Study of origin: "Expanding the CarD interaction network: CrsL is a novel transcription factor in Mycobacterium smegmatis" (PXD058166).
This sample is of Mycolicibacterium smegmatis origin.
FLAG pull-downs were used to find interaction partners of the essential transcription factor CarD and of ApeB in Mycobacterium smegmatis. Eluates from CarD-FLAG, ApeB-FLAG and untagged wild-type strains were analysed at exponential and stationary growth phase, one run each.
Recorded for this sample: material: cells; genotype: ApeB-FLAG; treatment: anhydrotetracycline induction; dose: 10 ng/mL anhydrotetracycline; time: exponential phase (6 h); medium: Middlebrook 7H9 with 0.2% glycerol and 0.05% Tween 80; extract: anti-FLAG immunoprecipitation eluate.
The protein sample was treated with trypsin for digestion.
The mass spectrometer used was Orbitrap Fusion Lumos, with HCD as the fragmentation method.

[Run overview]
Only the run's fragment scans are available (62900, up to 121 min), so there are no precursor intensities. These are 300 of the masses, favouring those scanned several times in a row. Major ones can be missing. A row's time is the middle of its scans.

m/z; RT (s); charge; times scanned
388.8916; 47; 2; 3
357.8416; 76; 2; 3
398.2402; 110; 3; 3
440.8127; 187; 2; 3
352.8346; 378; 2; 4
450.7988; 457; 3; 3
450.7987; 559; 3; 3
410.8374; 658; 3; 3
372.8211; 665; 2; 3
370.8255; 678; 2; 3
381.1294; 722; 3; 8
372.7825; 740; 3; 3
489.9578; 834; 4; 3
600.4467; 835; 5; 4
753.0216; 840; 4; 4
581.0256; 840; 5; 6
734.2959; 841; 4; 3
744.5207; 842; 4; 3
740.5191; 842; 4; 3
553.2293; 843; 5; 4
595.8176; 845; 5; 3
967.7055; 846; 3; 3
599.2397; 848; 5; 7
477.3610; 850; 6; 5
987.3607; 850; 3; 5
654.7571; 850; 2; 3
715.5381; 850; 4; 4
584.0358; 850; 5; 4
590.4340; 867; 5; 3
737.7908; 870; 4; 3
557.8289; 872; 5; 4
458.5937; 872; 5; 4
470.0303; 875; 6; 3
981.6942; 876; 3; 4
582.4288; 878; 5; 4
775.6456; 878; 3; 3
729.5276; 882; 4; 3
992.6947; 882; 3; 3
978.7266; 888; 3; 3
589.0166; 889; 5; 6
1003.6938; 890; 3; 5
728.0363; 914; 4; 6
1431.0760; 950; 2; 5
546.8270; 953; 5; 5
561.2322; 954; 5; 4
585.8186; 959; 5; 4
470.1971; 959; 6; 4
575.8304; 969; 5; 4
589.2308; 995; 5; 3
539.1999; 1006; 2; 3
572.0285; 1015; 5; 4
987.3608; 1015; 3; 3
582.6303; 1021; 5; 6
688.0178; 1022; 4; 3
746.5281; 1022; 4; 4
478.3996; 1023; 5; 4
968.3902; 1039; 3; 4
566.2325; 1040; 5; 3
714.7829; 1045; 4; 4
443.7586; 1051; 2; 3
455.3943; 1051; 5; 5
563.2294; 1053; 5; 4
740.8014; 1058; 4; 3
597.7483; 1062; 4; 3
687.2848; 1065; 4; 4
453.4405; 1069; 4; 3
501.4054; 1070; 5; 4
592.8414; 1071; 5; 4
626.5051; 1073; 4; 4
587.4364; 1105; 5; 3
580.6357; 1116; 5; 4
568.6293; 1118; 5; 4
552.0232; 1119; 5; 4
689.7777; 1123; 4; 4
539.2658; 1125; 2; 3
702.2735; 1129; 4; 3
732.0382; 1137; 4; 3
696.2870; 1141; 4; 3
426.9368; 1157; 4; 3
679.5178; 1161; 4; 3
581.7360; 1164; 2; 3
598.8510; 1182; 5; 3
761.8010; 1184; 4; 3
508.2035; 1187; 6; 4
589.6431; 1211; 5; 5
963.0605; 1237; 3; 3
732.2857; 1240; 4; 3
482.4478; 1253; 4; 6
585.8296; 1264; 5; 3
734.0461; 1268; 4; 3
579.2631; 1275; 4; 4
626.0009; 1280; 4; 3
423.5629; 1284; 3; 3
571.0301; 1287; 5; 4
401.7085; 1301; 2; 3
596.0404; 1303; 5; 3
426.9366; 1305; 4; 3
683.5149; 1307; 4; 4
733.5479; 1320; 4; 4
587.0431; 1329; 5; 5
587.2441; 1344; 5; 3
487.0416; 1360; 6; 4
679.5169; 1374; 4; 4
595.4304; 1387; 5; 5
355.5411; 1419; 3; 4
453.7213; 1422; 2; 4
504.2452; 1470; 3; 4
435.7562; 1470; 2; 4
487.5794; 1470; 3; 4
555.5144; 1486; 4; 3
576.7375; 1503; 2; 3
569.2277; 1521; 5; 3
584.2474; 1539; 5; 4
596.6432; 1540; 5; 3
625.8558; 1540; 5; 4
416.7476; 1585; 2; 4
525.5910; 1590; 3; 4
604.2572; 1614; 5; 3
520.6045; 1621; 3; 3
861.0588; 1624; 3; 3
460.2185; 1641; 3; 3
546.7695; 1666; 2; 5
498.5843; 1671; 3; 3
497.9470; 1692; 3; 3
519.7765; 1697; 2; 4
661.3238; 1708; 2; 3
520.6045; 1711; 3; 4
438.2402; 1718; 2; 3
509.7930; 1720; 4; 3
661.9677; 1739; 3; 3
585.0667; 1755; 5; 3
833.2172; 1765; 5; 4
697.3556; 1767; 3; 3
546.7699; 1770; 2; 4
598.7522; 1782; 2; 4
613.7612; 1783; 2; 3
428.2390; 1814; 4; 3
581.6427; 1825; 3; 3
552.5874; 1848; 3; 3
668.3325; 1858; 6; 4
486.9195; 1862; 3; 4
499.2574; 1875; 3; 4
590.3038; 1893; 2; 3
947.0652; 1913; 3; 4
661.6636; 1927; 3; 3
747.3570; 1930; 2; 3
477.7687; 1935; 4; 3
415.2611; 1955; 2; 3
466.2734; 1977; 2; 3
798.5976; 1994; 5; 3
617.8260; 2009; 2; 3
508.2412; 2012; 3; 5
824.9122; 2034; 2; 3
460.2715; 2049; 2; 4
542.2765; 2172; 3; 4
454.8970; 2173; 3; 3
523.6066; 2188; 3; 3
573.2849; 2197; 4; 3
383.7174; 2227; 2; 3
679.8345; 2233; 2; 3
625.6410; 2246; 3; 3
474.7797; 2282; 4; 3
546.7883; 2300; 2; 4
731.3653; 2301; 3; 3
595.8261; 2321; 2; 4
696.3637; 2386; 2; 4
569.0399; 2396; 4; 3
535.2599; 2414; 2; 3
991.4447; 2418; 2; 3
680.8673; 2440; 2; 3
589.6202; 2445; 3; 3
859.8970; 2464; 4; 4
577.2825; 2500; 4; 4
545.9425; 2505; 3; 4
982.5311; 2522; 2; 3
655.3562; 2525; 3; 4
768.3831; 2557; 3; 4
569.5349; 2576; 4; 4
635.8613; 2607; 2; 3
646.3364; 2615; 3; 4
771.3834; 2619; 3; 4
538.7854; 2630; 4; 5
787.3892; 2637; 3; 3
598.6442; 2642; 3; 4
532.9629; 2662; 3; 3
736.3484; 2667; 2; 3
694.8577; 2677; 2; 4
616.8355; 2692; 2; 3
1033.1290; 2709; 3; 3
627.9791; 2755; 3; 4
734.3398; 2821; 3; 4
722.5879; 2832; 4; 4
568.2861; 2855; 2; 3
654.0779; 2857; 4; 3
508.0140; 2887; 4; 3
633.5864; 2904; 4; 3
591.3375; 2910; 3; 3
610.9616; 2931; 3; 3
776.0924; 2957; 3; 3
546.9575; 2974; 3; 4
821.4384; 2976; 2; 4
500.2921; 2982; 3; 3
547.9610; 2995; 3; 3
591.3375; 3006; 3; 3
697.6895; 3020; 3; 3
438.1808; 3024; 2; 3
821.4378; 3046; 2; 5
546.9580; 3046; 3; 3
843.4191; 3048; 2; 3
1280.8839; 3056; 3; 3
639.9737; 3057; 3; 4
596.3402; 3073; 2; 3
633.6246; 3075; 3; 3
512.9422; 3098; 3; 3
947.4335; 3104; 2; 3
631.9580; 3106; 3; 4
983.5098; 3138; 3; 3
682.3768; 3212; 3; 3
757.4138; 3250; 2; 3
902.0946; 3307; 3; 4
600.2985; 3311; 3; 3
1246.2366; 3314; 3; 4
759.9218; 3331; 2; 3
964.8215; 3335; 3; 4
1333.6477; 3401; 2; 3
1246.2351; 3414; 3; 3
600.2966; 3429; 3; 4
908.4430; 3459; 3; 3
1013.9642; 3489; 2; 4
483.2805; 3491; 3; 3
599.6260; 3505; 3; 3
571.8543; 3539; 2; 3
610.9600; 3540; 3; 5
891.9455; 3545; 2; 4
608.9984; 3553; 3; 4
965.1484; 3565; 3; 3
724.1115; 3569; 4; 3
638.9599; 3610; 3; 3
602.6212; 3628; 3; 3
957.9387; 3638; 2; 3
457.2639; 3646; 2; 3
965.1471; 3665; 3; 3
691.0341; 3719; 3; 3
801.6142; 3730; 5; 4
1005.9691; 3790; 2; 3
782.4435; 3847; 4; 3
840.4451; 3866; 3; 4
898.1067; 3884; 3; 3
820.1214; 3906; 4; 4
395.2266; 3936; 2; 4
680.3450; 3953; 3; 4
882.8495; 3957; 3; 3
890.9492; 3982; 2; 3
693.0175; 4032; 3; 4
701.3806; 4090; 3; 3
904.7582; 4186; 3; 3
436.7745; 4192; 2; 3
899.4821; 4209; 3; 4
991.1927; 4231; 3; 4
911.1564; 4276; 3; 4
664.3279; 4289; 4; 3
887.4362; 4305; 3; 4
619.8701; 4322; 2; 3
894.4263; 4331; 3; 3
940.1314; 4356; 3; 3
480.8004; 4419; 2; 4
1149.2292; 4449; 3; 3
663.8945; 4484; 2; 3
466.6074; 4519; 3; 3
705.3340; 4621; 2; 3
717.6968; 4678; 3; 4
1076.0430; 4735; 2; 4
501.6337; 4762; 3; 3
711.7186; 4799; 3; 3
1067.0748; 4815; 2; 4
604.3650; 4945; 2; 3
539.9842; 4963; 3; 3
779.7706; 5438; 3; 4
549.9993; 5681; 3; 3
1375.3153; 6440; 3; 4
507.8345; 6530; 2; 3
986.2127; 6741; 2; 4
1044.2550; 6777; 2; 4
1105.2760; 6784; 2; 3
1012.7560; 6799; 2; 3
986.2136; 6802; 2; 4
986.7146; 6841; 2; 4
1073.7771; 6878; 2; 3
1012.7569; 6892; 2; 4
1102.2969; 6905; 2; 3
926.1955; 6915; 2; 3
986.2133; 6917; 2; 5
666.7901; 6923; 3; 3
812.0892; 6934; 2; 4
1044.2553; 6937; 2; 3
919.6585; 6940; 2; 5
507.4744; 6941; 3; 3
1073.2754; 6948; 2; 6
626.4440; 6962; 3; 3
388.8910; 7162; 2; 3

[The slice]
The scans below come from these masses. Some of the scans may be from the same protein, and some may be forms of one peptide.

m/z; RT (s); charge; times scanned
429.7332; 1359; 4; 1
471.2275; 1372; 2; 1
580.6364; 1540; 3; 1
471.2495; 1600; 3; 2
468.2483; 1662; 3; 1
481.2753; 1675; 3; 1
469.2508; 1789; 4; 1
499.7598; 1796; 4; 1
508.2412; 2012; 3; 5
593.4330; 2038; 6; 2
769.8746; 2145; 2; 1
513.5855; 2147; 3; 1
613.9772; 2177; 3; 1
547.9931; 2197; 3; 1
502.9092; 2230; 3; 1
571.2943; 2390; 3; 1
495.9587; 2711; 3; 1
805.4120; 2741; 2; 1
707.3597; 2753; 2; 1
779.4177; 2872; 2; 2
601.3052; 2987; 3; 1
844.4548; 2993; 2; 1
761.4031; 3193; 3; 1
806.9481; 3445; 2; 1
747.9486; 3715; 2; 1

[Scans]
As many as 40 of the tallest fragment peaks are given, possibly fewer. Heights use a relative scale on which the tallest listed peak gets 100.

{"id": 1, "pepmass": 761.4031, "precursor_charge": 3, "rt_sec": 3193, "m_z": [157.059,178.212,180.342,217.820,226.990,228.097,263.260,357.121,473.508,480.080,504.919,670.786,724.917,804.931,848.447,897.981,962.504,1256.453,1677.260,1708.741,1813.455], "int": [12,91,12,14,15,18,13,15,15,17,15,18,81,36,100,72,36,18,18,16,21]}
Candidate peptides:
* SSALEVSC[Carbamidomethyl]PGPEAALALVGAARR	tentative, 60%
Source protein: Probable cell division protein WhiA (whiA, A0QWV9), if the peptide is right
Ions assigned: 848.447: y17^2+, 724.917: y15^2+, 897.981: y18^2+, 962.504: y19^2+, 804.931: y16^2+, 228.097: b3-H2O, 157.059: b2-H2O

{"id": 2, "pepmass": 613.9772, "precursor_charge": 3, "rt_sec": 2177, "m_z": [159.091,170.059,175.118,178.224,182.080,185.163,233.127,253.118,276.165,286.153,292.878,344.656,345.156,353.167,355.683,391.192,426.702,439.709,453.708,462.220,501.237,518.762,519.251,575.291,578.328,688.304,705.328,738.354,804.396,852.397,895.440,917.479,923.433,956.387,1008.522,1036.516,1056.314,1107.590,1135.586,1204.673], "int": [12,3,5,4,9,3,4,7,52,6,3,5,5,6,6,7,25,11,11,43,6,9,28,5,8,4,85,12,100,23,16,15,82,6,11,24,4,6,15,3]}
Candidate peptides:
* TGRPYYNAIVWQDTR	firm, 99%
Source protein: Glycerol kinase (glpK, I7FVN6)
Ions assigned: 804.396: y6, 705.328: y5, 923.433: b8, 276.165: y2, 462.220: b8^2+, 519.251: y4, 426.702: b7^2+, 1036.516: b9, 852.397: b7, 895.440: a8, 917.479: y7, 1135.586: b10, 738.354: b6, 159.091: imm(W), 1008.522: a9, 453.708: b8-NH3^2+, 518.762: b9^2+, 391.192: y3, 286.153: int. VW, 1107.590: a10, 501.237: y4-H2O, 353.167: y5^2+, 575.291: b5, 344.656: y5-NH3^2+, 175.118: y1, 688.304: y5-NH3

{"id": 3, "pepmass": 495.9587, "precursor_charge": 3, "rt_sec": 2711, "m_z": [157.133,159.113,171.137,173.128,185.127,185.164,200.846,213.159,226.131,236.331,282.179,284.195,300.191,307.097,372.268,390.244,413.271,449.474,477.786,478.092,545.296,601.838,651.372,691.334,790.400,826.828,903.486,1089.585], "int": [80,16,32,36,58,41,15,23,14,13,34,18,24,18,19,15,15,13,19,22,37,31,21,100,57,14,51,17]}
Candidate peptides:
* ALVLSVLVGEDSKR	firm, 99%
Source protein: EcsC protein family protein (MSMEG_5048, A0R2B0)
Ions assigned: 691.334: y6, 157.133: a2, 185.127: b2, 790.400: y7, 903.486: y8, 185.164: int. LV-CO, 545.296: y10^2+, 282.179: int. VLS-H2O, 601.838: y11^2+, 300.191: int. VLS, 213.159: int. LV, 651.372: y12^2+, 284.195: b3, 1089.585: y10, 413.271: int. LVLS, 390.244: y3

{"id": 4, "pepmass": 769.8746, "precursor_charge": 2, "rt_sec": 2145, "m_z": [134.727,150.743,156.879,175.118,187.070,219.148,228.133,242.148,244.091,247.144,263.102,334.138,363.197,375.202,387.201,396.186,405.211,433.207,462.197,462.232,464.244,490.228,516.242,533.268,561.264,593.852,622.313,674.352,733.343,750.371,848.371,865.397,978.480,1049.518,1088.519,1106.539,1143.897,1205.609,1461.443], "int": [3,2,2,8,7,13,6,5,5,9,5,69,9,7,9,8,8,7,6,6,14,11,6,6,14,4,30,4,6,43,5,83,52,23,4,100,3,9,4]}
Candidate peptides:
* ADFVGAIDQGTTSTR	firm, 99%
Source protein: Glycerol kinase (glpK, I7FVN6)
Ions assigned: 1106.539: y11, 865.397: y8, 334.138: b3, 978.480: y9, 750.371: y7, 622.313: y6, 1049.518: y10, 464.244: y4, 561.264: b6, 219.148: int. FV-CO, 490.228: b5, 363.197: y3, 247.144: int. FV, 1205.609: y12, 175.118: y1, 405.211: a4, 433.207: b4, 187.070: b2, 375.202: int. FVGA, 228.133: int. VGA, 733.343: y7-NH3, 533.268: a6, 462.232: a5, 848.371: y8-NH3, 263.102: int. DF, 242.148: int. GAI, 244.091: int. DQ, 1088.519: y11-H2O, 674.352: b7

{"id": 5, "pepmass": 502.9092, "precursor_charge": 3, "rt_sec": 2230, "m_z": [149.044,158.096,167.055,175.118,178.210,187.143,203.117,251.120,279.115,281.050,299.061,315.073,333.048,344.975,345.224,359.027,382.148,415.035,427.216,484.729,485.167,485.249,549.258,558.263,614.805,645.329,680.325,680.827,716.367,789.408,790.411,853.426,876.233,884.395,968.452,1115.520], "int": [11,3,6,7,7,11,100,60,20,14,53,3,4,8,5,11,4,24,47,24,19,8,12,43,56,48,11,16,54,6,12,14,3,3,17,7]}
Candidate peptides:
* FMIFDHAGNEVAR	firm, 99%
Source protein: Glycerol kinase (glpK, I7FVN6)
Ions assigned: 251.120: a2, 614.805: y11^2+, 716.367: y7, 645.329: y6, 427.216: y8^2+, 558.263: y10^2+, 484.729: y9^2+, 279.115: b2, 968.452: y9, 680.827: y12^2+ iso1, 853.426: y8, 549.258: y10-H2O^2+, 680.325: y12^2+, 175.118: y1, 1115.520: y10, 345.224: y3

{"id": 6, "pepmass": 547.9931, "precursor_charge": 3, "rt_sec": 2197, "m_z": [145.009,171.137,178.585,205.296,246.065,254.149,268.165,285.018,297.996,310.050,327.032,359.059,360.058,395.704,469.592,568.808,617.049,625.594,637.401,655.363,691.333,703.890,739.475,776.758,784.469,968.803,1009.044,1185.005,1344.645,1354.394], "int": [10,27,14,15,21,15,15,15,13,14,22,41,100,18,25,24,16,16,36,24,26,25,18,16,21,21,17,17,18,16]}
Candidate peptides:
* RALVLSVLVGEDSKR	tentative, 60%
Source protein: EcsC protein family protein (MSMEG_5048, A0R2B0), if the peptide is right
Ions assigned: 691.333: y6, 739.475: b7, 395.704: y7^2+

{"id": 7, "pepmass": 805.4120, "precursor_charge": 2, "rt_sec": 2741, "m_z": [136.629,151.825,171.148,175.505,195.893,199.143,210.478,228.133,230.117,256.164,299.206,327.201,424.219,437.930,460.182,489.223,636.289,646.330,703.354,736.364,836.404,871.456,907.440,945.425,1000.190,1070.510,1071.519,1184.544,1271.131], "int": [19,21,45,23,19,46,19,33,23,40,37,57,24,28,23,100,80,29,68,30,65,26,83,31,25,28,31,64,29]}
Candidate peptides:
* VVGAVNYATVFPGC[Carbamidomethyl]R	firm, 99%
Source protein: Glycosyl transferase (gtf1, A0QPG4)
Ions assigned: 489.223: y4, 907.440: y8, 636.289: y5, 836.404: y7, 1184.544: y10, 327.201: b4, 199.143: b2, 171.148: a2, 256.164: b3, 299.206: a4, 228.133: int. VGA, 1071.519: y9 iso1, 1070.510: y9

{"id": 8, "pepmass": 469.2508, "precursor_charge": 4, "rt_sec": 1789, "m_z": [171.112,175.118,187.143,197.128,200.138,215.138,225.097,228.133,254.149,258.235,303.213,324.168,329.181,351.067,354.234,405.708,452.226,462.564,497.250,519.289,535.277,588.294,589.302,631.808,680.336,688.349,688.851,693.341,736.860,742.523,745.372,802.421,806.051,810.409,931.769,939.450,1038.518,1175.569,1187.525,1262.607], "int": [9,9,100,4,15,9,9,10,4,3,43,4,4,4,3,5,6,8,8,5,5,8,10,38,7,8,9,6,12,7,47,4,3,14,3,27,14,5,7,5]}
Candidate peptides:
* GITINISHVEYQTDKR	firm, 99%
Source protein: Elongation factor Tu (tuf, A0QS98)
Ions assigned: 187.143: int. IT-CO, 745.372: y12^2+, 303.213: y2, 631.808: y10^2+, 939.450: y7, 200.138: int. IN-CO, 810.409: y6, 1038.518: y8, 736.860: y12-NH3^2+, 228.133: int. IN, 225.097: int. SH, 215.138: int. IT, 171.112: b2, 175.118: y1, 688.851: y11^2+ iso1, 588.294: y9^2+, 688.349: y11^2+, 497.250: y12^3+, 452.226: int. NISH, 1262.607: y10, 519.289: y4, 405.708: y6^2+, 1175.569: y9, 324.168: int. SHV, 329.181: int. TIN, 197.128: int. IT-H2O, 254.149: b3-H2O

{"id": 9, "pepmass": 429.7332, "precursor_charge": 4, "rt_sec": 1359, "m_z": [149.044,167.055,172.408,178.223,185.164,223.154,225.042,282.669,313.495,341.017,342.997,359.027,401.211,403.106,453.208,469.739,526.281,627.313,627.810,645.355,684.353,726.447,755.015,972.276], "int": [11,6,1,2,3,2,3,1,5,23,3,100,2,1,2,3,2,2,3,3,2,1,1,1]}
Candidate peptides:
* VLHISDLHMRPNQR	good, 90%
Source protein: Secreted protein (MSMEG_6202, A0R5I4)
Ions assigned: 313.495: y7^3+, 627.810: y10^2+ iso1, 469.739: y7^2+, 185.164: a2, 627.313: y10^2+, 401.211: y6^2+, 526.281: y8^2+

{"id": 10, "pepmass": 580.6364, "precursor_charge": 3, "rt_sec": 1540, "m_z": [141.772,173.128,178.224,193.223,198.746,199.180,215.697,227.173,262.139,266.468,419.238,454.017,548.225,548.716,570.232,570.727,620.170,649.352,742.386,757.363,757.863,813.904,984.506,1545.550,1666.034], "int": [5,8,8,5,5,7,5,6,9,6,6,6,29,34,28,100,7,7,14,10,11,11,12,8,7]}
Candidate peptides:
* ILDDNGKELPQGEVGR	good, 90%
Source protein: Long-chain-fatty-acid--CoA ligase FadD13 (fadD2, I7G3K8)
Ions assigned: 742.386: y7, 984.506: y9, 813.904: y15^2+, 757.863: y14^2+ iso1, 757.363: y14^2+, 199.180: a2, 227.173: b2

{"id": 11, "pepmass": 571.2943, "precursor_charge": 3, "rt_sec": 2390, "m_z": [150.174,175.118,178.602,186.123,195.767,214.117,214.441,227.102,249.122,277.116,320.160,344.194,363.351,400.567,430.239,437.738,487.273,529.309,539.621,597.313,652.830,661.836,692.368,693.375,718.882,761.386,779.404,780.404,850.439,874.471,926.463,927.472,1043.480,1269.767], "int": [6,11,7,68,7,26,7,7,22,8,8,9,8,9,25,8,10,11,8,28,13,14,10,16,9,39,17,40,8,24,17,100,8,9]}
Candidate peptides:
* EFLEGYVIGQDSAKR	firm, 99%
Source protein: ATP-dependent Clp protease ATP-binding subunit ClpX (clpX, A0R196)
Ions assigned: 761.386: y7, 597.313: y11^2+, 874.471: y8, 249.122: a2, 661.836: y12^2+, 652.830: y12-H2O^2+, 175.118: y1, 487.273: y9^2+, 320.160: int. GYV, 277.116: b2, 437.738: y8^2+
Probably co-isolated: NVFSYVPGTR, 2+, precursor 570.30. Ions: 214.117: b2, 430.239: y4, 529.309: y5, 692.368: y6, 779.404: y7, 926.463: y8

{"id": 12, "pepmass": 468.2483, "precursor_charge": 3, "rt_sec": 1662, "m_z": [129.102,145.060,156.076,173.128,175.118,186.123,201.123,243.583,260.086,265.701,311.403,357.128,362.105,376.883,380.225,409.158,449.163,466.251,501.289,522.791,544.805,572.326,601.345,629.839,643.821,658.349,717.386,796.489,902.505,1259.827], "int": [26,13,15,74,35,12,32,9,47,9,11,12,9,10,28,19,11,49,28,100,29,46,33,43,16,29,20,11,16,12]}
Candidate peptides:
* SGDVLGDRVTIDR	firm, 99%
Source protein: Uncharacterized protein (MSMEI_1224, I7F7Y9)
Ions assigned: 522.791: y9^2+, 173.128: int. VT-CO, 466.251: y8^2+, 260.086: b3, 572.326: y10^2+, 629.839: y11^2+, 175.118: y1, 201.123: int. VT, 658.349: y12^2+, 380.225: y6^2+, 145.060: b2

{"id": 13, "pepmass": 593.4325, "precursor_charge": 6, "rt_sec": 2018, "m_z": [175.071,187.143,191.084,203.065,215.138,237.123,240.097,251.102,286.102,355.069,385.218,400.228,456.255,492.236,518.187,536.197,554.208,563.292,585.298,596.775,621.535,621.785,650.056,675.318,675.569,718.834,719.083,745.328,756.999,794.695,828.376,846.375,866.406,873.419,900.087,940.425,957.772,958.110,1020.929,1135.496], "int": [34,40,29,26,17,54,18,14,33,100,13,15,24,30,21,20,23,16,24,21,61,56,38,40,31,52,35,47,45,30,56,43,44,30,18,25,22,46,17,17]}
Candidate peptides:
* DSTYSMSSTLTLTKDEYERHNSYTC[Carbamidomethyl]EATHK	good, 90%
Ions assigned: 828.376: y20^3+, 745.328: y6, 958.110: y24^3+ iso1, 756.999: y18^3+, 846.375: y7, 175.071: a2, 286.102: b3-H2O, 794.695: y19^3+, 203.065: b2, 585.298: y5, 456.255: y4, 554.208: b5, 957.772: y24^3+, 536.197: b5-H2O, 385.218: y3

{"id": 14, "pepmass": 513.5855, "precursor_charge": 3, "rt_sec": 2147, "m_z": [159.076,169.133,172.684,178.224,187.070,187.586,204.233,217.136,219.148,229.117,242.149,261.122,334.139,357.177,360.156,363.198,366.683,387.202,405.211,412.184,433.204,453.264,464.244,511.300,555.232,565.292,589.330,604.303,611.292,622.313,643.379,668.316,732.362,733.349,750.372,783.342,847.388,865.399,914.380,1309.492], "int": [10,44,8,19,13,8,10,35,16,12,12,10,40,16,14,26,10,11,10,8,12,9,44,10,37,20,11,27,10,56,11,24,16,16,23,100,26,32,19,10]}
The same neutral mass as scan 4, in a different charge state and at about the same time. Shared peaks include that scan's b2, b3, b4, y3, y4, y6, y7 and y8.
Candidate peptides:
* ADFVGAIDQGTTSTR	firm, 99%
Source protein: Glycerol kinase (glpK, I7FVN6)
Ions assigned: 622.313: y6, 464.244: y4, 334.139: b3, 865.399: y8, 604.303: y6-H2O, 363.198: y3, 847.388: y8-H2O, 750.372: y7, 565.292: y5, 733.349: y7-NH3, 357.177: int. IDQ, 732.362: y7-H2O, 187.070: b2, 229.117: int. ID, 242.149: int. GAI, 433.204: b4, 366.683: y7-H2O^2+, 405.211: a4, 159.076: a2

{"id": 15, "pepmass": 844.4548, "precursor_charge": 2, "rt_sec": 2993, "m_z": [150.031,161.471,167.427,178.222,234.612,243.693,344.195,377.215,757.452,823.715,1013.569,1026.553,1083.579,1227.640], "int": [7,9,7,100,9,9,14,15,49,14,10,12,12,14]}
Candidate peptides:
* ITFVGSGPGDPGLLTTR	good, 90%
Source protein: Uroporphyrin-III C-methyltransferase/uroporphyrinogen-III synthase (MSMEI_0929, I7G4G9)
Ions assigned: 757.452: y7, 377.215: y3, 1227.640: y13, 344.195: b3-H2O, 1026.553: y10, 1083.579: y11

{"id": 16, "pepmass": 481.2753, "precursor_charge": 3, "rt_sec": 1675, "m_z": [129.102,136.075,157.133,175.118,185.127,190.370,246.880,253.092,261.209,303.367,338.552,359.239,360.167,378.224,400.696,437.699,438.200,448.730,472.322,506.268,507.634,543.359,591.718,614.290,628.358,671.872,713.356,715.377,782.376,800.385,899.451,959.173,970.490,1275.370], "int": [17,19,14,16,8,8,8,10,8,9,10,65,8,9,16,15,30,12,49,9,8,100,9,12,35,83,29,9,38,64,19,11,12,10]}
Candidate peptides:
* VSARPSDSVAIALR	firm, 99%
Source protein: BFN domain-containing protein (MSMEG_3645, A0QYG0)
Ions assigned: 543.359: y5, 671.872: y13^2+, 359.239: y3, 800.385: b8, 472.322: y4, 782.376: b8-H2O, 628.358: y12^2+, 713.356: b7, 899.451: b9, 175.118: y1, 400.696: b8^2+, 157.133: int. AI-CO, 970.490: b10, 185.127: int. AI

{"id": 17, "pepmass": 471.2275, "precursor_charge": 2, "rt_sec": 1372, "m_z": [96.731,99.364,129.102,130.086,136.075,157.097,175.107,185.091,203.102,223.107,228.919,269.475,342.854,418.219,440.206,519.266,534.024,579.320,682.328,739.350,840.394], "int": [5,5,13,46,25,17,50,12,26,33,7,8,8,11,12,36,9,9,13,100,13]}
Candidate peptides:
* TTGYTGWR	firm, 99%
Source protein: Glycerol kinase (glpK, I7FVN6)
Ions assigned: 739.350: y6, 175.107: a2, 519.266: y4, 203.102: b2, 136.075: imm(Y), 682.328: y5, 840.394: y7, 185.091: b2-H2O, 418.219: y3

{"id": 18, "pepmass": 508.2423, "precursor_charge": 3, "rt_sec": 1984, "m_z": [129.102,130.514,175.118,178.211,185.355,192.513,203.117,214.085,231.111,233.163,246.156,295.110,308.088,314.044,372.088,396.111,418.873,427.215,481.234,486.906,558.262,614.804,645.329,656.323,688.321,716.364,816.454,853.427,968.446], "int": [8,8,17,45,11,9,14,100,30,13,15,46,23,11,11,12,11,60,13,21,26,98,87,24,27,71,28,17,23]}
Relative to scan 5, this peptide measures about 16.00 Da heavier. The peaks in common include scan 5's y1, y6, y7, y8, y8^2+, y9, y10^2+ and y11^2+. Moved by the same mass, divided by the ion's charge: scan 5's b2 to 295.110, y12^2+ to 688.321.
Candidate peptides:
* FM[Oxidation]IFDHAGNEVAR	firm, 99%
Source protein: Glycerol kinase (glpK, I7FVN6)
Ions assigned: 614.804: y11^2+, 645.329: y6, 716.364: y7, 427.215: y8^2+, 295.110: b2, 231.111: b2-CH4SO, 688.321: y12^2+, 558.262: y10^2+, 656.323: y12-CH4SO^2+, 968.446: y9, 486.906: prec-CH4SO^3+, 853.427: y8, 175.118: y1, 246.156: y2

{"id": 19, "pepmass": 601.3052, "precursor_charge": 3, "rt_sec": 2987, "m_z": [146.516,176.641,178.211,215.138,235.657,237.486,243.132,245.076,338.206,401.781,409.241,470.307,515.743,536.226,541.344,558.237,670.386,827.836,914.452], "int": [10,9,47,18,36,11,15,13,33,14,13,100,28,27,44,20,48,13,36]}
Candidate peptides:
* ELLAAQDFDEEAPVVR	good, 90%
Source protein: Elongation factor Tu (tuf, A0QS98)
Ions assigned: 470.307: y4, 670.386: y6, 541.344: y5, 914.452: y8, 235.657: y4^2+, 338.206: b3-H2O, 215.138: a2, 243.132: b2, 409.241: b4-H2O, 245.076: int. DE

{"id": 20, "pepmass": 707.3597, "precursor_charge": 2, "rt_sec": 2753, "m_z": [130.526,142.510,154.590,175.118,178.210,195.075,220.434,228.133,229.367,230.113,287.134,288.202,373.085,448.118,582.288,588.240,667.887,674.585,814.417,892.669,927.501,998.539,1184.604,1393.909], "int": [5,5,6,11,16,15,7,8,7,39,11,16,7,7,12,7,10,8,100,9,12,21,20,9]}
Candidate peptides:
* TQGEALPWQDLR	firm, 99%
Source protein: Secreted protein (MSMEG_6202, A0R5I4)
Ions assigned: 814.417: y6, 230.113: b2, 998.539: y8, 1184.604: y10, 288.202: y2, 927.501: y7, 582.288: b6-H2O, 287.134: b3, 175.118: y1

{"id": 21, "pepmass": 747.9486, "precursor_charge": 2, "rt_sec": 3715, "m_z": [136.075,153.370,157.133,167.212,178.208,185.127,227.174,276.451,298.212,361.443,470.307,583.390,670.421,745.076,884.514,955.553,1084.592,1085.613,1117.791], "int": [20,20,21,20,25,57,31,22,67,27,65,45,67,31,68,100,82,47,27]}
Candidate peptides:
* LALLEADVSLPVVR	firm, 99%
Source protein: Signal recognition particle protein (ffh, A0QV32)
Ions assigned: 955.553: y9, 1084.592: y10, 884.514: y8, 670.421: y6, 298.212: b3, 470.307: y4, 185.127: b2, 583.390: y5, 227.174: int. LL, 157.133: a2

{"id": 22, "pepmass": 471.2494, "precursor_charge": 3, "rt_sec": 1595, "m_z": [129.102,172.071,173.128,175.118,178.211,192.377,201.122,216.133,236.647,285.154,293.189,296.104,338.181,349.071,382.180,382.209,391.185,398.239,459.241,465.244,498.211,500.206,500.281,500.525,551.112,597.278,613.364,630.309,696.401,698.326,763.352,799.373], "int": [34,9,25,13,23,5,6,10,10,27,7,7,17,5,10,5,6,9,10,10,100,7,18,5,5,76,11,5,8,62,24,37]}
Candidate peptides:
* SKNGLLTTVC[Carbamidomethyl]YR	firm, 99%
Source protein: Glycerol kinase (glpK, I7FVN6)
Ions assigned: 498.211: y3, 597.278: y4, 698.326: y5, 799.373: y6, 285.154: int. NGL, 173.128: int. TV-CO, 500.281: b5, 338.181: y2, 175.118: y1, 613.364: b6, 465.244: prec-H2O^3+, 216.133: b2, 172.071: int. NG, 398.239: int. NGLL, 696.401: b7-H2O, 201.122: int. TV, 391.185: y6-H2O^2+

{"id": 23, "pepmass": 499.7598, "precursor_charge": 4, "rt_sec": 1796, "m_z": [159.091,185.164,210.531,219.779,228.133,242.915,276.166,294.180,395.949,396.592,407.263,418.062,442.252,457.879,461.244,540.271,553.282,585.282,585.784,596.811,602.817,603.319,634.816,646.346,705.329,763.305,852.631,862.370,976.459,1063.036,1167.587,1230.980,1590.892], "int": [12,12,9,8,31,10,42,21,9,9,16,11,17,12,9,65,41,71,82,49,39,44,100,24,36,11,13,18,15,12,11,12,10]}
Against scan 2, this peptide measures about 156.10 Da heavier. The peaks in common include scan 2's y2 and y5. Shifted by that mass, divided by the ion's charge: that scan's b8^2+ to 540.271 (b9^2+ here), b9^2+ to 596.811 (b10^2+ here).
Candidate peptides:
* RTGRPYYNAIVWQDTR	good, 90%
Source protein: Glycerol kinase (glpK, I7FVN6)
Ions assigned: 540.271: b9^2+, 596.811: b10^2+, 276.166: y2, 705.329: y5, 646.346: b11^2+, 159.091: imm(W)

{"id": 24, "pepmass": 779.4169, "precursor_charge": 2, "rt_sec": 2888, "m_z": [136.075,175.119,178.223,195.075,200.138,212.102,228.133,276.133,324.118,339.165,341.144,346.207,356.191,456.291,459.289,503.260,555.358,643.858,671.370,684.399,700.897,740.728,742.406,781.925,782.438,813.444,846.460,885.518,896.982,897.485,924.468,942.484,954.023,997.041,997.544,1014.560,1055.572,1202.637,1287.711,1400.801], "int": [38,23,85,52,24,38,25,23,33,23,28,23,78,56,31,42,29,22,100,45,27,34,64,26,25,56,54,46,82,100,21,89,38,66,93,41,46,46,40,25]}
Candidate peptides:
* NLQFIEAAPDLQAK	firm, 99%
Source protein: Lipoprotein (MSMEG_3058, A0QWT6)
Ions assigned: 671.370: y6, 942.484: y9, 356.191: b3, 742.406: y7, 813.444: y8, 1055.572: y10, 1202.637: y11, 503.260: b4, 459.289: y4, 228.133: b2, 200.138: a2, 339.165: b3-NH3, 346.207: y3, 924.468: y9-H2O

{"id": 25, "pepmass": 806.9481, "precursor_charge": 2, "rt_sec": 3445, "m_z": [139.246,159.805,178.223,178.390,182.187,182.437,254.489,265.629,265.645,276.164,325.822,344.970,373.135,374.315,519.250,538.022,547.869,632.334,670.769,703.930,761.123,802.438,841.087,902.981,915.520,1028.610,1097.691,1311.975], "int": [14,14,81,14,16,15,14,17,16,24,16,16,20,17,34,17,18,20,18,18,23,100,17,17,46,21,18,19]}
Candidate peptides:
* IVNEELIGILGGETR	good, 90%
Source protein: Signal recognition particle protein (ffh, A0QV32)
Ions assigned: 802.438: y8, 915.520: y9, 519.250: y5, 276.164: y2, 1028.610: y10, 632.334: y6, 373.135: int. NEE

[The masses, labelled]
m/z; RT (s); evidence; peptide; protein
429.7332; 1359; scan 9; VLHISDLHMRPNQR; Secreted protein (A0R5I4)
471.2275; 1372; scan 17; TTGYTGWR; glpK
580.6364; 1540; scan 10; ILDDNGKELPQGEVGR; fadD2
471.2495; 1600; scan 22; SKNGLLTTVC[Carbamidomethyl]YR; glpK
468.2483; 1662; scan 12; SGDVLGDRVTIDR; Uncharacterized protein (I7F7Y9)
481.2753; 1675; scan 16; VSARPSDSVAIALR; BFN domain-containing protein (A0QYG0)
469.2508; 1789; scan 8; GITINISHVEYQTDKR; tuf
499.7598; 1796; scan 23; RTGRPYYNAIVWQDTR; glpK
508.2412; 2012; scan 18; FM[Oxidation]IFDHAGNEVAR; glpK
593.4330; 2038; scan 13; DSTYSMSSTLTLTKDEYERHNSYTC[Carbamidomethyl]EATHK; -
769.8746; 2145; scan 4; ADFVGAIDQGTTSTR; glpK
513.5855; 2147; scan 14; ADFVGAIDQGTTSTR; glpK
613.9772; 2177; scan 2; TGRPYYNAIVWQDTR; glpK
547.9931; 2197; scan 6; RALVLSVLVGEDSKR (uncertain); EcsC protein family protein (A0R2B0), if the peptide is right
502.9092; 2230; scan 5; FMIFDHAGNEVAR; glpK
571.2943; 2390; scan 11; EFLEGYVIGQDSAKR; clpX
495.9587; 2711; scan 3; ALVLSVLVGEDSKR; EcsC protein family protein (A0R2B0)
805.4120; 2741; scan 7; VVGAVNYATVFPGC[Carbamidomethyl]R; gtf1
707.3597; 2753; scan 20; TQGEALPWQDLR; Secreted protein (A0R5I4)
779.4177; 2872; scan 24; NLQFIEAAPDLQAK; Lipoprotein (A0QWT6)
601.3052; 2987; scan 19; ELLAAQDFDEEAPVVR; tuf
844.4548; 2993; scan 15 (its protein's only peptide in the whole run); ITFVGSGPGDPGLLTTR; Uroporphyrin-III C-methyltransferase/uroporphyrinogen-III synthase (I7G4G9) (rests on one peptide)
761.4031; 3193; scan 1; SSALEVSC[Carbamidomethyl]PGPEAALALVGAARR (uncertain); whiA, if the peptide is right
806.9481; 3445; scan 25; IVNEELIGILGGETR; ffh
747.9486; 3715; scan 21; LALLEADVSLPVVR; ffh

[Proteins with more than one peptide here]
- Scans 2, 4, 5, 14, 17, 18, 22 and 23: 6 peptides of Glycerol kinase (glpK, I7FVN6). These scans cover residues 2-29, 91-106, 285-296 and 485-492 of its 505 residues.
- Scans 8 and 19: 2 peptides of Elongation factor Tu (tuf, A0QS98). These scans cover residues 62-77 and 158-173 of its 396 residues.
- Scans 9 and 20: 2 peptides of Secreted protein (MSMEG_6202, A0R5I4). These scans cover residues 62-75 and 148-159 of its 328 residues.
- Scans 21 and 25: 2 peptides of Signal recognition particle protein (ffh, A0QV32). These scans cover residues 36-49 and 77-91 of its 522 residues.